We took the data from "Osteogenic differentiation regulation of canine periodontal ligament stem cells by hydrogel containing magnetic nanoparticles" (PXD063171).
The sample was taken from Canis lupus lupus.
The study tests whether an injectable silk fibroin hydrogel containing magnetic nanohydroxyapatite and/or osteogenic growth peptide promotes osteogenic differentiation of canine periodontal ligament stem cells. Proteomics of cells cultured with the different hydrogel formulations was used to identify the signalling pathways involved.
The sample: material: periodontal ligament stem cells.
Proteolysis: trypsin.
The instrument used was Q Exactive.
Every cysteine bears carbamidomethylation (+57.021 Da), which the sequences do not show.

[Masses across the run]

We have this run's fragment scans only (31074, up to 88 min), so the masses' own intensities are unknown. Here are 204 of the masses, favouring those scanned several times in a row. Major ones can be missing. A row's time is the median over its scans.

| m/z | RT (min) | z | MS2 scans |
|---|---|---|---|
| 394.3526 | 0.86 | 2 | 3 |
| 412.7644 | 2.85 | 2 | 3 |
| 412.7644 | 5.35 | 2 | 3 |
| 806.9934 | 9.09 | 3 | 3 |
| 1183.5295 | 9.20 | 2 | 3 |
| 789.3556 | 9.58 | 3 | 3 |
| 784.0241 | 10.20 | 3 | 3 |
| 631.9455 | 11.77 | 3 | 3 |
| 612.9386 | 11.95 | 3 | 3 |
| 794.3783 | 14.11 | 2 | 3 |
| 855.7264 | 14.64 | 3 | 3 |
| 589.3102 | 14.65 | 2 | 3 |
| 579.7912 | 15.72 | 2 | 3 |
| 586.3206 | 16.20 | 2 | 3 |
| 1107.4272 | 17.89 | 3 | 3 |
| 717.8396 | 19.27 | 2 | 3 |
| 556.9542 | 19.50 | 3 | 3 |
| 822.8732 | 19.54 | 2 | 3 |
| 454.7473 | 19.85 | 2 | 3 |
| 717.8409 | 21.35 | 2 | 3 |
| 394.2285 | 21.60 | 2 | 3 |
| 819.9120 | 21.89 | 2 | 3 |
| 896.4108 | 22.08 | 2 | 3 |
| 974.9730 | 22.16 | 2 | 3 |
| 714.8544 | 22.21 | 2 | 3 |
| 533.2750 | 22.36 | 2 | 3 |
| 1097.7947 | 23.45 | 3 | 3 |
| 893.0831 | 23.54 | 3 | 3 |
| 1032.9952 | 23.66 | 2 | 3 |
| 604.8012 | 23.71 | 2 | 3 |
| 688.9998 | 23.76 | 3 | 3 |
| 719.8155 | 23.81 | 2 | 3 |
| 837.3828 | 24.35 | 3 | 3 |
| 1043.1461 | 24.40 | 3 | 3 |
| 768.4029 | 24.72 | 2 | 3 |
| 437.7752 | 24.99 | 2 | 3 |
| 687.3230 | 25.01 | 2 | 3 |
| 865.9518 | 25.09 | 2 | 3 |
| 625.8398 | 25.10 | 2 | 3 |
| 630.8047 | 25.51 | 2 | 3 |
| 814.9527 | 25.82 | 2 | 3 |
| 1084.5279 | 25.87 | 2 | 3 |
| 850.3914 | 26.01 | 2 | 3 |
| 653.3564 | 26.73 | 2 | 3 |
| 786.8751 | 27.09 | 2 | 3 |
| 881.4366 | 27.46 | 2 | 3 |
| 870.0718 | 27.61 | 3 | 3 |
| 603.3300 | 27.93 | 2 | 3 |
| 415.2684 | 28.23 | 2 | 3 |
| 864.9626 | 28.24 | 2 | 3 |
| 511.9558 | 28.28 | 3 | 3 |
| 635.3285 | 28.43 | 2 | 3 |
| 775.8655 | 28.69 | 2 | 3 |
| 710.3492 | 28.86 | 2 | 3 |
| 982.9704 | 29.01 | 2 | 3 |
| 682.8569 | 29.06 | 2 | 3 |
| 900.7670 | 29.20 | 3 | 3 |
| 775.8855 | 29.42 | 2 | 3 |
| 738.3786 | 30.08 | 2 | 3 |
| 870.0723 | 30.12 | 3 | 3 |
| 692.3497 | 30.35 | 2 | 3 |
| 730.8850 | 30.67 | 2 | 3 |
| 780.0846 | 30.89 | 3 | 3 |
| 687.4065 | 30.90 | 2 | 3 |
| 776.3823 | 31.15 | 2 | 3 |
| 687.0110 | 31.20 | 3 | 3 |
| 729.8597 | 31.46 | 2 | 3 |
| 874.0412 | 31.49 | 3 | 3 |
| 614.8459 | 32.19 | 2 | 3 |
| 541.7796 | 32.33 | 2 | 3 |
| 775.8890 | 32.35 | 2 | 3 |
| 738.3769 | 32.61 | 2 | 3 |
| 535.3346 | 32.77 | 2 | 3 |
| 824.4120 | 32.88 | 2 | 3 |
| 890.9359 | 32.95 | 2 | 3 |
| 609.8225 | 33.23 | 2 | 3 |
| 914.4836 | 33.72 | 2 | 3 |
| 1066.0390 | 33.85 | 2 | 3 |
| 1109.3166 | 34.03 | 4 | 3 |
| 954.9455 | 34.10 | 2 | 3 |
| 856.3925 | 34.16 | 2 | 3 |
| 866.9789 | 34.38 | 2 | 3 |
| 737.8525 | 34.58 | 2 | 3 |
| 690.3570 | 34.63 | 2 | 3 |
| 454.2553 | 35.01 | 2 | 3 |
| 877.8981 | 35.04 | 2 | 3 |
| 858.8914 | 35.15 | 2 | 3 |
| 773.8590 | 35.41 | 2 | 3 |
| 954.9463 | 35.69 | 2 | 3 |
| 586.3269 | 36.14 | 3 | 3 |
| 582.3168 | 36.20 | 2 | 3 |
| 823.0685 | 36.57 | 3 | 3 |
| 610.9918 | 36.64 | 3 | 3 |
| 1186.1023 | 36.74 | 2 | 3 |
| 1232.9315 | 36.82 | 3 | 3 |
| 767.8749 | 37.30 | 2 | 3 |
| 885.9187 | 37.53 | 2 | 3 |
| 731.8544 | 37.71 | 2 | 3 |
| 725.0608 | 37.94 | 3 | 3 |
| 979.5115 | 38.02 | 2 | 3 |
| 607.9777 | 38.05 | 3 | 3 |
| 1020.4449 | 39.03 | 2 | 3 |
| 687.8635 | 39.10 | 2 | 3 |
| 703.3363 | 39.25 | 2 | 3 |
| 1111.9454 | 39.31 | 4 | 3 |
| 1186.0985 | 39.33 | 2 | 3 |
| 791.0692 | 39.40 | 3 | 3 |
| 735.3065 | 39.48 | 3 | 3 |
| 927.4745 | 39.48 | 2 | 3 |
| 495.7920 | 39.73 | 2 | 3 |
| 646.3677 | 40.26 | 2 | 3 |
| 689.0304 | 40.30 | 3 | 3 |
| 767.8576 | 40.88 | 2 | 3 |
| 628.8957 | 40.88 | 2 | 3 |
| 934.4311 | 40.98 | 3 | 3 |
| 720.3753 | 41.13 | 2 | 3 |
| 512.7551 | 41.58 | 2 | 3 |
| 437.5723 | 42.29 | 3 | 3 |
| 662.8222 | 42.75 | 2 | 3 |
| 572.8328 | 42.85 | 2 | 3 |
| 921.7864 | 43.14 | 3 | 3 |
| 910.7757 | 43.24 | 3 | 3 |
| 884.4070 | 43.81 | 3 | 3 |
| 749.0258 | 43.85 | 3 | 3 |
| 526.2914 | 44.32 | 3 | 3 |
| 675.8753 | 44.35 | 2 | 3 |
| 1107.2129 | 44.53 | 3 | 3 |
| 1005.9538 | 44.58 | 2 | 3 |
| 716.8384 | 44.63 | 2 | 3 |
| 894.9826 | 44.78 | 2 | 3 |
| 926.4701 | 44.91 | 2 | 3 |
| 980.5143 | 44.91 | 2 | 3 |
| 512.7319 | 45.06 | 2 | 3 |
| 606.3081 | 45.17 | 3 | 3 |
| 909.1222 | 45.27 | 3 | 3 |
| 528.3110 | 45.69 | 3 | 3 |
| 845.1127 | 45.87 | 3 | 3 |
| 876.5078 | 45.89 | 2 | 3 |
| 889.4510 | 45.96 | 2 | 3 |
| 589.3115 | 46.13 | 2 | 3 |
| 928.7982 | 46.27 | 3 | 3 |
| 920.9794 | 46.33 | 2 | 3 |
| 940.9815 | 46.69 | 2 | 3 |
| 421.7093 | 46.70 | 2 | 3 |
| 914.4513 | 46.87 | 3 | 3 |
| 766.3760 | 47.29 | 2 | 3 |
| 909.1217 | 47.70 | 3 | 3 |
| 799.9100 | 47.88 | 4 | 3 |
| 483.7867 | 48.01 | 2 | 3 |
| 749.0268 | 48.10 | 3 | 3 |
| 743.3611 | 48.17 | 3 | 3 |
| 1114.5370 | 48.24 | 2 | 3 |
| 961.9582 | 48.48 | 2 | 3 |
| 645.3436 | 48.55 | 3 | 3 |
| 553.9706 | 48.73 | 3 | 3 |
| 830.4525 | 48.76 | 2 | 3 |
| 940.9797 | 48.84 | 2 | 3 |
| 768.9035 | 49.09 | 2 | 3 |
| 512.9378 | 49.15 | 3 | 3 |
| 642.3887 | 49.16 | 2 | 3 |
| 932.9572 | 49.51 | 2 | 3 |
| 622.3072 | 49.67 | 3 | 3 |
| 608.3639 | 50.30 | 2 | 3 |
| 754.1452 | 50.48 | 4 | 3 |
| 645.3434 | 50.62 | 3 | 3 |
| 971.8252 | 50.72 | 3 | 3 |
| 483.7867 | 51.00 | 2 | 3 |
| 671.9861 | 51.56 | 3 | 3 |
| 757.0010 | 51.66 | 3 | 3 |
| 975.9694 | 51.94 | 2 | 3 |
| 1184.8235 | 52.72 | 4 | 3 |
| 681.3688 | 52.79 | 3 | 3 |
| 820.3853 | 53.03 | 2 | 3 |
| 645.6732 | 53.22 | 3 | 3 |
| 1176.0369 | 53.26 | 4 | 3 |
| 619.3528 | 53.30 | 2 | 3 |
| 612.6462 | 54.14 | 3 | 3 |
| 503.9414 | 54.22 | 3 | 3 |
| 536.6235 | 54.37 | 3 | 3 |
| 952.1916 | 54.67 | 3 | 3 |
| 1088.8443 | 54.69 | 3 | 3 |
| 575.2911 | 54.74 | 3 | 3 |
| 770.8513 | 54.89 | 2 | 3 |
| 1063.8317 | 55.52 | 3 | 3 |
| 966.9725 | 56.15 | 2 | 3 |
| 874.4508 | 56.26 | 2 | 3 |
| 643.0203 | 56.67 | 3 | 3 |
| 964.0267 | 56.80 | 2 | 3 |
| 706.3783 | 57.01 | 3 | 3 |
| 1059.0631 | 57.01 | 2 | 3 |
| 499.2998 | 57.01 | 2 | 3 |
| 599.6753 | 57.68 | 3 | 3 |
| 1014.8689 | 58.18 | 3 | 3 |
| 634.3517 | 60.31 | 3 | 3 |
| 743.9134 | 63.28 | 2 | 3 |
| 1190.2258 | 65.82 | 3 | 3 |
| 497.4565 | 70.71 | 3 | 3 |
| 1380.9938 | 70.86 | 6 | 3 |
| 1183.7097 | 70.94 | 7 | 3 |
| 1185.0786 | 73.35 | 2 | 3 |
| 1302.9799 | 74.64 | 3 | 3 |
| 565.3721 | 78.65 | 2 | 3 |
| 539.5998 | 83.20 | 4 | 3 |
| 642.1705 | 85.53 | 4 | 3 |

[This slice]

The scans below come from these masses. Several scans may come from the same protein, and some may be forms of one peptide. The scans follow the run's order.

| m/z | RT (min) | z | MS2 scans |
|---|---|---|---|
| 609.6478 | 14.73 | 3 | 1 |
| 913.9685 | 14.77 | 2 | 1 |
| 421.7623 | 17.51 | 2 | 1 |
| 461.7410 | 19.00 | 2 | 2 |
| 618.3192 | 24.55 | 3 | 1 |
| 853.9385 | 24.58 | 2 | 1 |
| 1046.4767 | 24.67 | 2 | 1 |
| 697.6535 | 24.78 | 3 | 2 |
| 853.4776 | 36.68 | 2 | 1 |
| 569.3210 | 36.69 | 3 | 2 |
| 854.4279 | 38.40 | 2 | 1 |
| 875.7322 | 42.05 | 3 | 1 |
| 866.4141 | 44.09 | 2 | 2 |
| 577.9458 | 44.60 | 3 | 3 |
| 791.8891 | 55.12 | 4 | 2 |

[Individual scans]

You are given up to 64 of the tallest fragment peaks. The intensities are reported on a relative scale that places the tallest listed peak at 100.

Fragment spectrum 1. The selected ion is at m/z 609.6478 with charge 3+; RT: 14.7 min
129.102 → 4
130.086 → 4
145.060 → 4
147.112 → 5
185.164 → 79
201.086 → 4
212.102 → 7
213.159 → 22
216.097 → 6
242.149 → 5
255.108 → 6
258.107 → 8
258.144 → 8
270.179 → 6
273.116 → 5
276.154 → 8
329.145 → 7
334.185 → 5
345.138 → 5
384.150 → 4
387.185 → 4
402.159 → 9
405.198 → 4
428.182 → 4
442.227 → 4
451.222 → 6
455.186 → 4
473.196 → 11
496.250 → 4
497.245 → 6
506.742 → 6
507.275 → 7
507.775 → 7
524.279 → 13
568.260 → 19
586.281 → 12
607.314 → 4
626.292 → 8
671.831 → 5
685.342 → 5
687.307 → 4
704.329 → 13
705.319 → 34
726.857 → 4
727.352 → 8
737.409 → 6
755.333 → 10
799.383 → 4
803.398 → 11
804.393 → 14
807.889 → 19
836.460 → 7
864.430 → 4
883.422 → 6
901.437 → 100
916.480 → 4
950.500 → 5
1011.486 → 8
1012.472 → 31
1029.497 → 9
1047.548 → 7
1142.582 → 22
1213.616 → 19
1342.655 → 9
Labelled peaks: 129.102 y1-H2O | 130.086 y1-NH3 | 145.060 int. GS | 147.112 y1 | 185.164 a2 | 201.086 int. EA | 213.159 b2 | 216.097 int. SQ | 242.149 int. LQ | 255.108 int. GSQ-H2O | 258.107 int. QE | 258.144 y2-H2O | 270.179 b3 | 273.116 int. GSQ | 276.154 y2 | 329.145 int. QEA | 334.185 int. PVH | 345.138 int. SQE | 387.185 y3-H2O | 402.159 int. GSQE | 405.198 y3 | 442.227 int. QEAL | 451.222 y7++ | 497.245 int. PVHY | 506.742 y8-NH3++ | 568.260 y4 | 607.314 y10++ | 626.292 int. PVHYE | 671.831 y11++ | 685.342 b7 | 687.307 y5-H2O | 705.319 y5 | 726.857 y12-H2O++ | 727.352 y12-NH3++ | 755.333 int. PVHYEE | 799.383 y14-NH3++ | 804.393 y6 | 807.889 y14++ | 864.430 y15++ | 883.422 y7-H2O | 901.437 y7 | 1011.486 y8-H2O | 1012.472 y8-NH3 | 1029.497 y8 | 1142.582 y9 | 1213.616 y10 | 1342.655 y11
Candidate peptides:
#1 VLGSQEALQPVHYEEK [0.99]

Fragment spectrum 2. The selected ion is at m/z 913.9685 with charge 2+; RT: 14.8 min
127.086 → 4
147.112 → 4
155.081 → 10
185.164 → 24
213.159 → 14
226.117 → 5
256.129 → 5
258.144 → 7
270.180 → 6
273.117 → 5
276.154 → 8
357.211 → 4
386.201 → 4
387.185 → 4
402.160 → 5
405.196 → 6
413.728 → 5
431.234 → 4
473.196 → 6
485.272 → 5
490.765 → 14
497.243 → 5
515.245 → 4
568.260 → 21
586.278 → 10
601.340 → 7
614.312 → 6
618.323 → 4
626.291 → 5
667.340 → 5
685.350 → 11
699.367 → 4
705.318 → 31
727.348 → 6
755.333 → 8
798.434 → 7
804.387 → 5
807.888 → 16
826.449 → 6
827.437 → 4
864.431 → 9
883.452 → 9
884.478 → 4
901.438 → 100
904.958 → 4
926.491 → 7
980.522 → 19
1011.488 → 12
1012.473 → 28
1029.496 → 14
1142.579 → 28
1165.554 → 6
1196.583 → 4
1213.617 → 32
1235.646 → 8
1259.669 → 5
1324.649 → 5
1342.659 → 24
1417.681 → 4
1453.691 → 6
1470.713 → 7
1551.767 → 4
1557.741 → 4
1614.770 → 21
Same neutral mass as scan 1, in a different charge state and at about the same time. Recurring here: scan 1's y6, y7, y8, y9, y10, y11, y14++ and y15++.
Labelled peaks: 147.112 y1 | 185.164 a2 | 213.159 b2 | 226.117 int. QP | 258.144 y2-H2O | 270.180 b3 | 273.117 int. GSQ | 276.154 y2 | 357.211 b4 | 386.201 int. LGSQ | 387.185 y3-H2O | 402.160 int. GSQE | 405.196 y3 | 485.272 b5 | 568.260 y4 | 614.312 b6 | 626.291 int. PVHYE | 667.340 b7-H2O | 685.350 b7 | 705.318 y5 | 727.348 y12-NH3++ | 755.333 int. PVHYEE | 798.434 b8 | 804.387 y6 | 807.888 y14++ | 864.431 y15++ | 901.438 y7 | 904.958 p-H2O++ | 926.491 b9 | 1011.488 y8-H2O | 1012.473 y8-NH3 | 1029.496 y8 | 1142.579 y9 | 1196.583 y10-NH3 | 1213.617 y10 | 1259.669 b12 | 1324.649 y11-H2O | 1342.659 y11 | 1453.691 y12-NH3 | 1470.713 y12 | 1551.767 b14 | 1557.741 y13 | 1614.770 y14
Candidate peptides:
#1 VLGSQEALQPVHYEEK [0.99]

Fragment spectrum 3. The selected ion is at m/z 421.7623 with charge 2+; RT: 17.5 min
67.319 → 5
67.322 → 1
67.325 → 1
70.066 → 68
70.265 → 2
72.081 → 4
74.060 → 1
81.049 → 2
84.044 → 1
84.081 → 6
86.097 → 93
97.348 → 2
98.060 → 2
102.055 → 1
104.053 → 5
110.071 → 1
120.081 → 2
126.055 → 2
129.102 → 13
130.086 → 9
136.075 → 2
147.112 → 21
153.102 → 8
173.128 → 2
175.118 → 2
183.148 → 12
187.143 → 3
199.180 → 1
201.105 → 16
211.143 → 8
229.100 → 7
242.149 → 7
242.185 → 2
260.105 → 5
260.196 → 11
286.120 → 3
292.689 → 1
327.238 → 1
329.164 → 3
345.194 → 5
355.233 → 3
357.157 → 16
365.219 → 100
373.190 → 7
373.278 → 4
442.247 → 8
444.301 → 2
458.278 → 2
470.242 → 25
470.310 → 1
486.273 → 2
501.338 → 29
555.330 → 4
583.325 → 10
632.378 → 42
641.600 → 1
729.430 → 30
Labelled peaks: 70.066 Imm-P | 84.081 Imm-K-NH3 | 86.097 Imm-L/I | 104.053 Imm-M | 129.102 y1-H2O | 130.086 y1-NH3 | 147.112 y1 | 183.148 a2 | 201.105 int. PM-CO | 211.143 b2 | 229.100 int. PM | 242.149 int. GAI | 242.185 y2-H2O | 260.105 int. MGA | 260.196 y2 | 286.120 int. PMG | 355.233 int. GAII | 357.157 int. PMGA | 365.219 y7++ | 373.190 int. MGAI | 373.278 y3 | 442.247 a5 | 470.242 b5 | 501.338 y5 | 555.330 a6 | 583.325 b6 | 632.378 y6 | 729.430 y7
Candidate peptides:
#1 LPMGAIIK [0.99]

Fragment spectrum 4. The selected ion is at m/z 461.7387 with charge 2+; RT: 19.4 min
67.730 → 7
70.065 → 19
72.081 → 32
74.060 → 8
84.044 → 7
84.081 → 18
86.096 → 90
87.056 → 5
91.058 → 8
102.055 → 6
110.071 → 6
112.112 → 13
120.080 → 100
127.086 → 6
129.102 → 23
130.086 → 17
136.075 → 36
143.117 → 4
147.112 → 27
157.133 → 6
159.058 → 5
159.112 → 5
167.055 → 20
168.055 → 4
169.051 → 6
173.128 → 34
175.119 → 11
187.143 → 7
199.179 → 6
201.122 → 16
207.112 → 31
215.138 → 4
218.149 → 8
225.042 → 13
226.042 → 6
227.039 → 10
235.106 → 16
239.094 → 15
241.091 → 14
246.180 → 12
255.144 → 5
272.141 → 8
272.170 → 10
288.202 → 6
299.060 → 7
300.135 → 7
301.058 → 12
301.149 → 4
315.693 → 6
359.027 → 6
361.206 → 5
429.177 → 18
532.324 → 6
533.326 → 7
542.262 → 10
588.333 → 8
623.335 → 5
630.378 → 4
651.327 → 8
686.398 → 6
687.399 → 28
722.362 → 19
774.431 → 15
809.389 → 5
Labelled peaks: 84.044 Imm-E-H2O | 84.081 Imm-K-NH3 | 86.096 Imm-L/I | 102.055 Imm-E | 112.112 a1 | 129.102 y1-H2O | 130.086 y1-NH3 | 136.075 Imm-Y | 147.112 y1 | 201.122 y2-NH3 | 218.149 y2 | 272.141 a2 | 300.135 b2 | 429.177 b3 | 542.262 b4 | 623.335 y5
Candidate peptides:
#1 [Delta:H(2)C(2)]-ICELYAK [0.45]
#2 [Delta:H(2)C(2)]-LCELYAK [0.25]
Mass alone cannot separate the I and L versions.

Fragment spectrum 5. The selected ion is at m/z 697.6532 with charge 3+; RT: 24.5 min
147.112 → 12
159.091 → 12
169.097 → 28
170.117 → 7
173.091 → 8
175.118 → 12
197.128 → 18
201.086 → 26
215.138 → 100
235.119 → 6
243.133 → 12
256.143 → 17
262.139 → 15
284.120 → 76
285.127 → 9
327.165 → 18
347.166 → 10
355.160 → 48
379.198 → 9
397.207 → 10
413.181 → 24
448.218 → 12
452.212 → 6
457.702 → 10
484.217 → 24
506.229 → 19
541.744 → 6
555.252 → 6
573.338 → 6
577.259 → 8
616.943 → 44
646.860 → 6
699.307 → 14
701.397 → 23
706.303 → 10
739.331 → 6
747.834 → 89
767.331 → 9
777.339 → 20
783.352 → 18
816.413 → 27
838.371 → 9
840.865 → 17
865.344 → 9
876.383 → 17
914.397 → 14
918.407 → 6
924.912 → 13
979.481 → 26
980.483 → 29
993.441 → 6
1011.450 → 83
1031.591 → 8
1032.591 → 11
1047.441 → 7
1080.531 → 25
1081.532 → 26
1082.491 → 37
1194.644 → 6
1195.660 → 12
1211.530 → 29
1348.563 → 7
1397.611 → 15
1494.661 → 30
Labelled peaks: 147.112 y1 | 159.091 Imm-W | 169.097 int. PA | 173.091 int. EA-CO | 201.086 int. EA | 215.138 a2 | 235.119 int. PH | 243.133 b2 | 262.139 y2 | 355.160 int. PADA | 397.207 int. IPAD | 413.181 int. PWE | 448.218 y3 | 452.212 int. PADAP | 457.702 y7++ | 484.217 int. APWE | 506.229 y8++ | 541.744 y9++ | 577.259 y4 | 616.943 y16+++ | 699.307 y11++ | 706.303 y5 | 747.834 y12++ | 777.339 y6 | 783.352 y13++ | 840.865 y14++ | 876.383 y15++ | 914.397 y7 | 924.912 y16++ | 993.441 y8-H2O | 1011.450 y8 | 1082.491 y9 | 1211.530 y10 | 1397.611 y11 | 1494.661 y12
Candidate peptides:
#1 EIPADAPWEAPHAEEWDK [0.99]

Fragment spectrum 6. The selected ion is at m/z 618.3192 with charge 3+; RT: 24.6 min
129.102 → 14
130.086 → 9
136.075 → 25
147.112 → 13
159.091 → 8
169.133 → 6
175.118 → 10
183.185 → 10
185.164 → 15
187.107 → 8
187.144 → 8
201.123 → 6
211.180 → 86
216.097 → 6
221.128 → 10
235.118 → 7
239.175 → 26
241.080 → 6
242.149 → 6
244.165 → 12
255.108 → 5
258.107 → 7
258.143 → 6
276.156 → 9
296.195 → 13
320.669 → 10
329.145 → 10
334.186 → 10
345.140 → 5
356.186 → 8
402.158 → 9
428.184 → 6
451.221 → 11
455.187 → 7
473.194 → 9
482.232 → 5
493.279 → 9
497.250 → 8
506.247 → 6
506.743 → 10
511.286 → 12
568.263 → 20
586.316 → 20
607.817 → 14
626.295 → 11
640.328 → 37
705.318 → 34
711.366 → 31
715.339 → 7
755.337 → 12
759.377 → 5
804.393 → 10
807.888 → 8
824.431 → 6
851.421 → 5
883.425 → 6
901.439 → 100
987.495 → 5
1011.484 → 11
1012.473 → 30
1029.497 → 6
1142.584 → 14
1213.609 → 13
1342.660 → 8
Compared with scan 2, the neutral mass is about 26.01 Da heavier. Shared peaks include scan 2's y5, y6, y7, y8, y9, y10, y11 and y14++. Shifted by that mass: that scan's b2 to 239.175, b3 to 296.195, b5 to 511.286, b6 to 640.328, b7 to 711.366.
Labelled peaks: 129.102 y1-H2O | 130.086 y1-NH3 | 136.075 Imm-Y | 147.112 y1 | 211.180 a2 | 216.097 int. SQ | 239.175 b2 | 242.149 int. LQ | 258.107 int. QE | 258.143 y2-H2O | 276.156 y2 | 296.195 b3 | 329.145 int. QEA | 334.186 int. PVH | 345.140 int. SQE | 402.158 int. GSQE | 451.221 y7++ | 493.279 b5-H2O | 497.250 int. PVHY | 506.247 y8-H2O++ | 506.743 y8-NH3++ | 511.286 b5 | 568.263 y4 | 626.295 int. PVHYE | 640.328 b6 | 705.318 y5 | 711.366 b7 | 755.337 int. PVHYEE | 804.393 y6 | 807.888 y14++ | 883.425 y7-H2O | 901.439 y7 | 1011.484 y8-H2O | 1012.473 y8-NH3 | 1029.497 y8 | 1142.584 y9 | 1213.609 y10 | 1342.660 y11
Candidate peptides:
#1 [Delta:H(2)C(2)]-VLGSQEALQPVHYEEK [0.90]

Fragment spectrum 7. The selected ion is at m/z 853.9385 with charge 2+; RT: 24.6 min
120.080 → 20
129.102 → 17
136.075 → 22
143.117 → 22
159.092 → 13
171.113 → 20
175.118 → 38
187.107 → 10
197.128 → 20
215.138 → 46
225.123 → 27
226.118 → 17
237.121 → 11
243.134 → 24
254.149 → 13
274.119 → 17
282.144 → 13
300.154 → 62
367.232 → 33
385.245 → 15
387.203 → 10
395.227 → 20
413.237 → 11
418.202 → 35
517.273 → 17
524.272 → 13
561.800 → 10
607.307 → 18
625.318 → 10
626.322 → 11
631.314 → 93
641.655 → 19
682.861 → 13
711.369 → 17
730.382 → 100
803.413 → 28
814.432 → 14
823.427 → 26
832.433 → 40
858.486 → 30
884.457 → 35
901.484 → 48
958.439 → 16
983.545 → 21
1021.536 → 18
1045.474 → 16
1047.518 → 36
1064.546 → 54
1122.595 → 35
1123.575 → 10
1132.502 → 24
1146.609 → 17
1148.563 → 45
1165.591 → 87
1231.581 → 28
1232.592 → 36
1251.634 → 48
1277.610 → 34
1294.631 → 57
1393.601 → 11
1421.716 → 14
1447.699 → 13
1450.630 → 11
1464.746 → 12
Labelled peaks: 136.075 Imm-Y | 143.117 int. LG-CO | 171.113 int. LG | 175.118 y1 | 215.138 a2 | 225.123 b2-H2O | 243.134 b2 | 282.144 b3-H2O | 300.154 b3 | 385.245 a4 | 395.227 b4-H2O | 413.237 b4 | 418.202 y3 | 517.273 y4 | 524.272 b5-H2O | 625.318 b6-H2O | 631.314 y5 | 730.382 y6 | 884.457 y7-NH3 | 901.484 y7 | 1047.518 y8-NH3 | 1064.546 y8 | 1148.563 y9-NH3 | 1165.591 y9 | 1277.610 y10-NH3 | 1294.631 y10 | 1447.699 y12-NH3 | 1464.746 y12
Candidate peptides:
#1 ELGLETYK[Carbamyl]VNVNER [0.90]

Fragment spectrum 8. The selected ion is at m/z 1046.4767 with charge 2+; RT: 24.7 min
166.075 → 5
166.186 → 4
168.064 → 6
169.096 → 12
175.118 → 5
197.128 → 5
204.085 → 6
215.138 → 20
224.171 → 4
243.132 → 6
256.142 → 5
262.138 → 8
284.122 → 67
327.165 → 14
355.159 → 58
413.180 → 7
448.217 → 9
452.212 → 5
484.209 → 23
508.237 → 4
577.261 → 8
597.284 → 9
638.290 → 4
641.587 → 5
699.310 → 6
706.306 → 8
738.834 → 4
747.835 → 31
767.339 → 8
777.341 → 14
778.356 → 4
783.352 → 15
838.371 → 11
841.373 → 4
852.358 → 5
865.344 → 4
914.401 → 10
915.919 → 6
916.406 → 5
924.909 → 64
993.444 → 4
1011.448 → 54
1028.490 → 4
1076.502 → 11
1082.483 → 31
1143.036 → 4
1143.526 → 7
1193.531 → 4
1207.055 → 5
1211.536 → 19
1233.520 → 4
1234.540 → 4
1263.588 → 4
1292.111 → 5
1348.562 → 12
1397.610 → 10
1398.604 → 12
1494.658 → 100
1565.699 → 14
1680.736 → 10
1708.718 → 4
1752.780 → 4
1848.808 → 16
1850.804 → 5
Labelled peaks: 169.096 int. PA | 215.138 a2 | 243.132 b2 | 262.138 y2 | 284.122 int. PAD | 355.159 int. PADA | 413.180 int. PWE | 448.217 y3 | 452.212 int. PADAP | 508.237 b5-H2O | 577.261 y4 | 597.284 b6 | 638.290 int. PADAPW | 699.310 y11++ | 706.306 y5 | 738.834 y12-H2O++ | 747.835 y12++ | 777.341 y6 | 783.352 y13++ | 914.401 y7 | 915.919 y16-H2O++ | 916.406 y16-NH3++ | 924.909 y16++ | 993.444 y8-H2O | 1011.448 y8 | 1082.483 y9 | 1193.531 y10-H2O | 1211.536 y10 | 1397.610 y11 | 1398.604 y11 isotope | 1494.658 y12 | 1565.699 y13 | 1680.736 y14 | 1848.808 y16
Candidate peptides:
#1 EIPADAPWEAPHAEEWDK at M+1 [0.99]

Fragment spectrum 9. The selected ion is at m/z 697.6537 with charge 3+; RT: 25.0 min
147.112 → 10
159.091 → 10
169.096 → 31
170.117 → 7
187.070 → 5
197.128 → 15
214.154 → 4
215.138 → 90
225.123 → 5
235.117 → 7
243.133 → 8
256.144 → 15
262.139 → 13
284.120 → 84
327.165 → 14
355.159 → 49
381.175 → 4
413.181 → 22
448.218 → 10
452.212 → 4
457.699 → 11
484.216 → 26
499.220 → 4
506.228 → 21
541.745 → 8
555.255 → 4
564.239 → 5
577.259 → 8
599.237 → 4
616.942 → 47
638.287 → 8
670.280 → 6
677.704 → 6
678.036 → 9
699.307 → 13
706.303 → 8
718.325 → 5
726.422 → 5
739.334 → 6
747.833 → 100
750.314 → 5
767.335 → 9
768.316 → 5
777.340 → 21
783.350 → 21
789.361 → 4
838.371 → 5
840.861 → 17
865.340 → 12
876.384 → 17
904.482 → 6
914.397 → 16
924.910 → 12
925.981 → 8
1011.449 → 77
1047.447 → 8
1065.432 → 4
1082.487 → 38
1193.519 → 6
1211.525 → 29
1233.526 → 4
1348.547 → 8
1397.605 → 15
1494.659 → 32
The same precursor as scan 5. Shared peaks include scan 5's y11++, y12, y12++, y13++, y14++, y15++, y16++ and y16+++.
Labelled peaks: 147.112 y1 | 159.091 Imm-W | 169.096 int. PA | 187.070 int. AD | 215.138 a2 | 225.123 b2-H2O | 235.117 int. PH | 243.133 b2 | 262.139 y2 | 284.120 int. PAD | 355.159 int. PADA | 413.181 int. PWE | 448.218 y3 | 452.212 int. PADAP | 457.699 y7++ | 484.216 int. APWE | 506.228 y8++ | 541.745 y9++ | 564.239 int. PHAEE | 577.259 y4 | 616.942 y16+++ | 638.287 int. PADAPW | 699.307 y11++ | 706.303 y5 | 718.325 int. PWEAPH | 747.833 y12++ | 750.314 int. PHAEEW | 777.340 y6 | 783.350 y13++ | 840.861 y14++ | 876.384 y15++ | 914.397 y7 | 924.910 y16++ | 1011.449 y8 | 1082.487 y9 | 1193.519 y10-H2O | 1211.525 y10 | 1397.605 y11 | 1494.659 y12
Candidate peptides:
#1 EIPADAPWEAPHAEEWDK [0.99]

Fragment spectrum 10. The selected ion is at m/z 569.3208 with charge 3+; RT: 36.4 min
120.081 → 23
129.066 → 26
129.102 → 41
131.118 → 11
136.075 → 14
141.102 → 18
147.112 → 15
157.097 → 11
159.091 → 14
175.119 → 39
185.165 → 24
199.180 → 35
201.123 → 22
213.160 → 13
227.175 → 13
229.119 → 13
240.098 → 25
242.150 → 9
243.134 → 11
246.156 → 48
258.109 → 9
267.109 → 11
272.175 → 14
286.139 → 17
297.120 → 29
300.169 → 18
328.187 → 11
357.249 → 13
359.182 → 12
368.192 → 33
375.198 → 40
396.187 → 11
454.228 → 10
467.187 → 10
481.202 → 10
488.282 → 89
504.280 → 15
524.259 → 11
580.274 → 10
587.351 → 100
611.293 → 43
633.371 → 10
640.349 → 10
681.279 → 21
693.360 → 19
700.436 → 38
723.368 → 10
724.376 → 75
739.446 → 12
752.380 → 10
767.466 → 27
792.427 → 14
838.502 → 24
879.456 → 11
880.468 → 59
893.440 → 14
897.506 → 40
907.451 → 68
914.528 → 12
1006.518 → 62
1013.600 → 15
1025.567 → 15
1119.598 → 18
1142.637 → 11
Labelled peaks: 175.119 y1 | 185.165 int. VL-CO | 199.180 a2 | 201.123 int. EV-CO | 213.160 int. VL | 227.175 b2 | 229.119 int. EV | 243.134 int. LE | 246.156 y2 | 267.109 int. EH | 328.187 int. DVL | 375.198 y3 | 454.228 b8++ | 467.187 int. AEHE | 481.202 int. HEVD | 488.282 y4 | 587.351 y5 | 640.349 y11++ | 693.360 b6 | 700.436 y6 | 792.427 b7 | 879.456 a8 | 897.506 y8-NH3 | 907.451 b8 | 914.528 y8 | 1006.518 b9 | 1013.600 y9 | 1119.598 b10 | 1142.637 y10
Candidate peptides:
#1 LLAEHEVDVLVLEAR [0.99]

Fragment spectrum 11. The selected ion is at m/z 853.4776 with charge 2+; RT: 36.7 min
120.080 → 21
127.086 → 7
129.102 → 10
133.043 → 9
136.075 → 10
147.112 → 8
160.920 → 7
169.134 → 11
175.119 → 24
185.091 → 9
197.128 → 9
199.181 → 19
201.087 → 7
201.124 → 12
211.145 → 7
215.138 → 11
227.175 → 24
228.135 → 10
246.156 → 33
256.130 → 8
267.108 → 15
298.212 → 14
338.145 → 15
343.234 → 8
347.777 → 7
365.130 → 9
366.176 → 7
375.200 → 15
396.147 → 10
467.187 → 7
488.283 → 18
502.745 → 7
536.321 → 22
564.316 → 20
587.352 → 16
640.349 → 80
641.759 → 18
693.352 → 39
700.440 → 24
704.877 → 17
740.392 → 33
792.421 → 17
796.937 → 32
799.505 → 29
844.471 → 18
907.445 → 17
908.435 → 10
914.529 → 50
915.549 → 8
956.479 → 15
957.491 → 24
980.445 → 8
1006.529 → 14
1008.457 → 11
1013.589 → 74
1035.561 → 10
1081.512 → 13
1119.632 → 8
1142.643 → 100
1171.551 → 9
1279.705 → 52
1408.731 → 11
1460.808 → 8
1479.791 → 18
The same neutral mass as scan 10, at another charge and at about the same time. The peaks in common include scan 10's y3, y4, y5, y6, y8, y9, y10 and y11++.
Labelled peaks: 175.119 y1 | 199.181 a2 | 201.087 int. AE | 227.175 b2 | 246.156 y2 | 267.108 int. EH | 298.212 b3 | 338.145 int. AEH | 366.176 int. HEV | 375.200 y3 | 467.187 int. AEHE | 488.283 y4 | 536.321 a5 | 564.316 b5 | 587.352 y5 | 640.349 y11++ | 693.352 b6 | 700.440 y6 | 704.877 y12++ | 740.392 y13++ | 792.421 b7 | 796.937 y14++ | 799.505 y7 | 844.471 p-H2O++ | 907.445 b8 | 914.529 y8 | 1006.529 b9 | 1013.589 y9 | 1142.643 y10 | 1279.705 y11 | 1408.731 y12 | 1460.808 b13 | 1479.791 y13
Candidate peptides:
#1 LLAEHEVDVLVLEAR [0.99]

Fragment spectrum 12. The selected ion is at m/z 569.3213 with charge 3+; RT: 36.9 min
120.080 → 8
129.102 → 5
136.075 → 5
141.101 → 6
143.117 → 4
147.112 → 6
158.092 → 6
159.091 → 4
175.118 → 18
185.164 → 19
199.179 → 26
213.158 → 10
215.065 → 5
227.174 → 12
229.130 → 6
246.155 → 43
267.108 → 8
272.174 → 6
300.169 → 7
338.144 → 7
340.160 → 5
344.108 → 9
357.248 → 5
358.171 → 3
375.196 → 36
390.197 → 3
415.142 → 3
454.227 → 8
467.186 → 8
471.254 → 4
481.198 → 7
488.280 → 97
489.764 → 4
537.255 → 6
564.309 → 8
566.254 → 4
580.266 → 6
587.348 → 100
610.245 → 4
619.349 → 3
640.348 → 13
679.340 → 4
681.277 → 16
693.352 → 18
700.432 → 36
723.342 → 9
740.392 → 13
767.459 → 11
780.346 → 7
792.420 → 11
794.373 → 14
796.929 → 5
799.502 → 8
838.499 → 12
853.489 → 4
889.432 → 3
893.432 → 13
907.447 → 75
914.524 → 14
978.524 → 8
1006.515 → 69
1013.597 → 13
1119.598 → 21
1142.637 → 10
The same neutral mass as scan 11, in a different charge state and at about the same time. Shared peaks include that scan's y6, y7, y8, y9, y10, y11++, y13++ and y14++.
Labelled peaks: 158.092 y1-NH3 | 175.118 y1 | 185.164 int. VL-CO | 199.179 a2 | 213.158 int. VL | 227.174 b2 | 229.130 y2-NH3 | 246.155 y2 | 267.108 int. EH | 338.144 int. AEH | 358.171 y3-NH3 | 375.196 y3 | 454.227 b8++ | 467.186 int. AEHE | 471.254 y4-NH3 | 481.198 int. HEVD | 488.280 y4 | 564.309 b5 | 587.348 y5 | 640.348 y11++ | 693.352 b6 | 700.432 y6 | 740.392 y13++ | 792.420 b7 | 796.929 y14++ | 799.502 y7 | 889.432 b8-H2O | 907.447 b8 | 914.524 y8 | 978.524 a9 | 1006.515 b9 | 1013.597 y9 | 1119.598 b10 | 1142.637 y10
Candidate peptides:
#1 LLAEHEVDVLVLEAR [0.99]

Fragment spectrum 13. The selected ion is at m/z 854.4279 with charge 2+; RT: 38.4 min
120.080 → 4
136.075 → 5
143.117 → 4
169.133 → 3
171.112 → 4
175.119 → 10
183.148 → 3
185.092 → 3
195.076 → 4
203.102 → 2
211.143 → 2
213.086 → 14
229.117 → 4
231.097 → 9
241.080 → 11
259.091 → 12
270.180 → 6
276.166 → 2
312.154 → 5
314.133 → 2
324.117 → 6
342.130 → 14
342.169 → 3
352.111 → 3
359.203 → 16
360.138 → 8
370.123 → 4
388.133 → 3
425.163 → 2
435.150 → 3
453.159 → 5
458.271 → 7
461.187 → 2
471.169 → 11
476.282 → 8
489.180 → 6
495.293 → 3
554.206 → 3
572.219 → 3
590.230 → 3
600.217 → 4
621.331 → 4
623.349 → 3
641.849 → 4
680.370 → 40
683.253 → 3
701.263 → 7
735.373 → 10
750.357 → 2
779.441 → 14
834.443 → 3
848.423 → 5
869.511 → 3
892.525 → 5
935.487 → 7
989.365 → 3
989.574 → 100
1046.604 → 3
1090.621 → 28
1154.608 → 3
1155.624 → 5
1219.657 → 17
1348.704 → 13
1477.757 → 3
Labelled peaks: 120.080 Imm-F | 175.119 y1 | 183.148 int. PL-CO | 203.102 a2 | 211.143 int. PL | 213.086 b2-H2O | 231.097 b2 | 241.080 int. EE-H2O | 259.091 int. EE | 270.180 int. LVG | 276.166 y2 | 342.130 b3-H2O | 360.138 b3 | 370.123 int. EEE-H2O | 388.133 int. EEE | 458.271 y4-H2O | 461.187 a4 | 471.169 b4-H2O | 476.282 y4 | 489.180 b4 | 495.293 y9++ | 600.217 b5-H2O | 623.349 y5 | 680.370 y6 | 701.263 b6-H2O | 779.441 y7 | 892.525 y8 | 989.574 y9 | 1090.621 y10 | 1219.657 y11 | 1348.704 y12 | 1477.757 y13
Candidate peptides:
#1 ETEEETPLVGFSLTR [0.99]

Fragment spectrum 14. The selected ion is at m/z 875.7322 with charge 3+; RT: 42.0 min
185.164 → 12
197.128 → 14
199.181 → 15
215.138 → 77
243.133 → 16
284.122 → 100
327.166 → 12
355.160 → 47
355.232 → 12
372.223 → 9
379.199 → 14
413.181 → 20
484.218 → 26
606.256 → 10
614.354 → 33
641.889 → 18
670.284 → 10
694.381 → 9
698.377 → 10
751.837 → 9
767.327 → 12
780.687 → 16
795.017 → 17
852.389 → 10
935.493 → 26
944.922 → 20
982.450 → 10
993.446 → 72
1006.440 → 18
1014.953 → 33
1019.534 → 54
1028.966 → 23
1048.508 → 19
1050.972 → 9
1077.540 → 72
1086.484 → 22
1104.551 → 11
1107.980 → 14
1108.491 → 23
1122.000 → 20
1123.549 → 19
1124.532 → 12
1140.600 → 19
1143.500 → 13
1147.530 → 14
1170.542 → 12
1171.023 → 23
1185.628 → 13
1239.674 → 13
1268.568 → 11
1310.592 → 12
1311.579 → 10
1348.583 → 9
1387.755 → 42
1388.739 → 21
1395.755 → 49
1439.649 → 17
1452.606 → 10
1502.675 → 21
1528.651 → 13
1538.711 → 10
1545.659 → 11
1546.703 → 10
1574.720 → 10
Labelled peaks: none
Candidate peptides: no reliable match

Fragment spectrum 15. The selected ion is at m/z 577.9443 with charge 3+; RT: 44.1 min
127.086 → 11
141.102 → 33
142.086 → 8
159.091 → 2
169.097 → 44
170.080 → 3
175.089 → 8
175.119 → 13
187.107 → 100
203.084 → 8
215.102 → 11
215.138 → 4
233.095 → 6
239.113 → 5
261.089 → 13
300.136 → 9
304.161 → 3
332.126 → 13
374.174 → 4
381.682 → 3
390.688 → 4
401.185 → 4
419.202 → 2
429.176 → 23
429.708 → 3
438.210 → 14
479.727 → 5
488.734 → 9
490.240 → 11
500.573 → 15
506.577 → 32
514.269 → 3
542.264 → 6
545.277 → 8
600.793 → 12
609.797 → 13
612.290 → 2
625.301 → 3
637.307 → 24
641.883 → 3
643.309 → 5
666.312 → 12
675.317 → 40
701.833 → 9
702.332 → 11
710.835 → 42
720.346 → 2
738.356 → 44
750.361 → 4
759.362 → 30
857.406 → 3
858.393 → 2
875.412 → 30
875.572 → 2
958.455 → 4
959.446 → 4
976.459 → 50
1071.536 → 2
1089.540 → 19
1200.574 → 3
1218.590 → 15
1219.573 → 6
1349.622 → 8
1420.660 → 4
Labelled peaks: 141.102 int. PA-CO | 159.091 Imm-W | 169.097 int. PA | 175.089 int. AM-CO | 175.119 y1 | 187.107 a2 | 203.084 int. AM | 215.102 b2 | 215.138 int. IT | 233.095 int. ME-CO | 239.113 int. TH | 261.089 int. ME | 300.136 int. PAM | 304.161 y2 | 332.126 int. AME | 374.174 int. MEI | 429.176 int. PAME | 438.210 y6++ | 479.727 y7-H2O++ | 488.734 y7++ | 490.240 y3 | 506.577 y12+++ | 542.264 int. PAMEI | 545.277 y8++ | 600.793 y9-H2O++ | 609.797 y9++ | 637.307 y4 | 643.309 int. PAMEIT | 666.312 y10-H2O++ | 675.317 y10++ | 701.833 y11-H2O++ | 702.332 y11-H2O++ isotope | 710.835 y11++ | 720.346 y5-H2O | 738.356 y5 | 750.361 y12-H2O++ | 759.362 y12++ | 857.406 b8 | 858.393 y6-NH3 | 875.412 y6 | 958.455 y7-H2O | 976.459 y7 | 1071.536 y8-H2O | 1089.540 y8 | 1200.574 y9-H2O | 1218.590 y9 | 1349.622 y10 | 1420.660 y11
Candidate peptides:
#1 DVPAMEITHTFWER [0.99]

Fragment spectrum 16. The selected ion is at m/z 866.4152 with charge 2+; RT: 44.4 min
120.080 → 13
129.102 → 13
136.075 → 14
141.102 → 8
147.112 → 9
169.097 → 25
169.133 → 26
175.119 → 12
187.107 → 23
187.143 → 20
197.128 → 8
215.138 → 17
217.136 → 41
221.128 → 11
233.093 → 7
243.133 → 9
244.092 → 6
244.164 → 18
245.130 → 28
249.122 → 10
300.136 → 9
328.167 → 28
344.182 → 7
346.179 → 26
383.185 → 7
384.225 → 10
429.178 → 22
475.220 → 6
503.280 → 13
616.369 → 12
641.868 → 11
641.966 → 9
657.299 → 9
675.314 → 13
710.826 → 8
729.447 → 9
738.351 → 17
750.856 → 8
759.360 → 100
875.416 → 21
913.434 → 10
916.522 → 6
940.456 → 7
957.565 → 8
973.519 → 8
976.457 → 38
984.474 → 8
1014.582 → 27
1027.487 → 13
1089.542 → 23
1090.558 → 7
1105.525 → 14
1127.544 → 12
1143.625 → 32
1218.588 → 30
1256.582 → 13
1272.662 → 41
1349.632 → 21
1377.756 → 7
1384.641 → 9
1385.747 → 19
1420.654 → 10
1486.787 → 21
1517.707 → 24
Same neutral mass as scan 15, in a different charge state and at about the same time. The peaks in common include that scan's y7, y8, y9, y10, y10++, y11, y11++ and y12++.
Labelled peaks: 120.080 Imm-F | 175.119 y1 | 187.107 a2 | 300.136 int. PAM | 344.182 int. EIT | 383.185 b4 | 429.178 int. PAME | 475.220 int. MEIT | 675.314 y10++ | 710.826 y11++ | 738.351 y5 | 750.856 y12-NH3++ | 759.360 y12++ | 875.416 y6 | 976.457 y7 | 1089.542 y8 | 1218.588 y9 | 1349.632 y10 | 1420.654 y11 | 1517.707 y12
Candidate peptides:
#1 DVPAMEITHTFWER [0.99]
Probably co-isolated: IMTLEEGDIILTGTPK, charge 2, m/z 865.97; its peaks: 147.112 y1 | 244.164 y2 | 245.130 b2 | 346.179 b3 | 503.280 y5 | 729.447 y7 | 1014.582 y10 | 1143.625 y11 | 1272.662 y12 | 1385.747 y13 | 1486.787 y14

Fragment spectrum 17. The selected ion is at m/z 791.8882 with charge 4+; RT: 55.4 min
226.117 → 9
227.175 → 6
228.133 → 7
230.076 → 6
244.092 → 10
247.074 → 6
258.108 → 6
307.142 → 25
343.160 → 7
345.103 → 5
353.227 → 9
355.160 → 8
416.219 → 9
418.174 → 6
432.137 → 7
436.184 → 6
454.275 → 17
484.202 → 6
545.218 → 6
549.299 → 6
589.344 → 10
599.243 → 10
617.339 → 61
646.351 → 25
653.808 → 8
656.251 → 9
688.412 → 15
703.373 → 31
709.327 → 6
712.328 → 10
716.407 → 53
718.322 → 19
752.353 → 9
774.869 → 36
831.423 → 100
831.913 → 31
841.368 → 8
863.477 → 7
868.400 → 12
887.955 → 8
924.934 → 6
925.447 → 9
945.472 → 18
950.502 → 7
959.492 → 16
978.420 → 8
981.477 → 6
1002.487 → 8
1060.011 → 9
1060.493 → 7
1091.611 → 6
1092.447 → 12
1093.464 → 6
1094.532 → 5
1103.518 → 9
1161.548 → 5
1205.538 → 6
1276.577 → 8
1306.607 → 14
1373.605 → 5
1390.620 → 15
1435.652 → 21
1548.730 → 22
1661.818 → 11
Labelled peaks: 227.175 int. II | 228.133 int. NI | 230.076 int. DN | 244.092 int. DQ | 307.142 y2 | 343.160 int. VDQ | 345.103 int. DDN | 353.227 b3 | 416.219 b7++ | 418.174 y3-H2O | 432.137 int. SDDN | 436.184 y3 | 454.275 b4 | 589.344 a5 | 599.243 y4 | 617.339 b5 | 653.808 y10++ | 688.412 a6 | 709.327 y11-H2O++ | 712.328 y5 | 716.407 b6 | 718.322 y11++ | 752.353 b13++ | 774.869 y12++ | 831.423 b7 | 841.368 y6 | 887.955 y14++ | 959.492 b8 | 978.420 y7 | 1002.487 y16++ | 1060.011 y17++ | 1103.518 y18++ | 1161.548 b10 | 1276.577 b11 | 1306.607 y10 | 1373.605 b12-NH3 | 1390.620 b12 | 1435.652 y11 | 1548.730 y12 | 1661.818 y13
Candidate peptides:
#1 RPVTYVDQSDDNIIIETLNHELYECK [0.99]

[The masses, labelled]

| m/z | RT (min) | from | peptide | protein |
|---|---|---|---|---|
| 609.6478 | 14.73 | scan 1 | VLGSQEALQPVHYEEK | MAOA (or a close relative) |
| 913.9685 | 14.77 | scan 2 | VLGSQEALQPVHYEEK | MAOA (or a close relative) |
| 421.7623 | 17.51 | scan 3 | LPMGAIIK | MAOA |
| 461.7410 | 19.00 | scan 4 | [Delta:H(2)C(2)]-ICELYAK (only a guess) | MAOA (or a close relative), if the peptide is right |
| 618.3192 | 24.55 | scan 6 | [Delta:H(2)C(2)]-VLGSQEALQPVHYEEK | MAOA (or a close relative) |
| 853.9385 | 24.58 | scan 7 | ELGLETYK[Carbamyl]VNVNER | MAOA |
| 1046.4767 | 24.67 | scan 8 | EIPADAPWEAPHAEEWDK at M+1 | MAOA |
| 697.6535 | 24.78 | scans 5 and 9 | EIPADAPWEAPHAEEWDK | MAOA |
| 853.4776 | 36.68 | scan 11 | LLAEHEVDVLVLEAR | MAOA |
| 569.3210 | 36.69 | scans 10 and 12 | LLAEHEVDVLVLEAR | MAOA |
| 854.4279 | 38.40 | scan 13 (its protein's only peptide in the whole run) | ETEEETPLVGFSLTR | GPR108 (rests on one peptide) |
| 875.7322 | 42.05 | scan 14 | unassigned | - |
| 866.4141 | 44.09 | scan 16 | DVPAMEITHTFWER | MAOA |
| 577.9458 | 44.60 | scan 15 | DVPAMEITHTFWER | MAOA |
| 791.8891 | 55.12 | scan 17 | RPVTYVDQSDDNIIIETLNHELYECK | MAOA |

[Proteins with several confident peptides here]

- Scans 1, 2, 3, 5, 6, 7, 8, 9, 10, 11, 12, 15, 16 and 17: 7 peptides of Amine oxidase [flavin-containing] A (MAOA, P58027). These scans cover residues 31-45, 83-96, 137-154, 242-267, 298-305, 380-395 and 480-493 of its 527 residues. 1 of the peptides could also come from a close relative. Scan 4 may belong here too.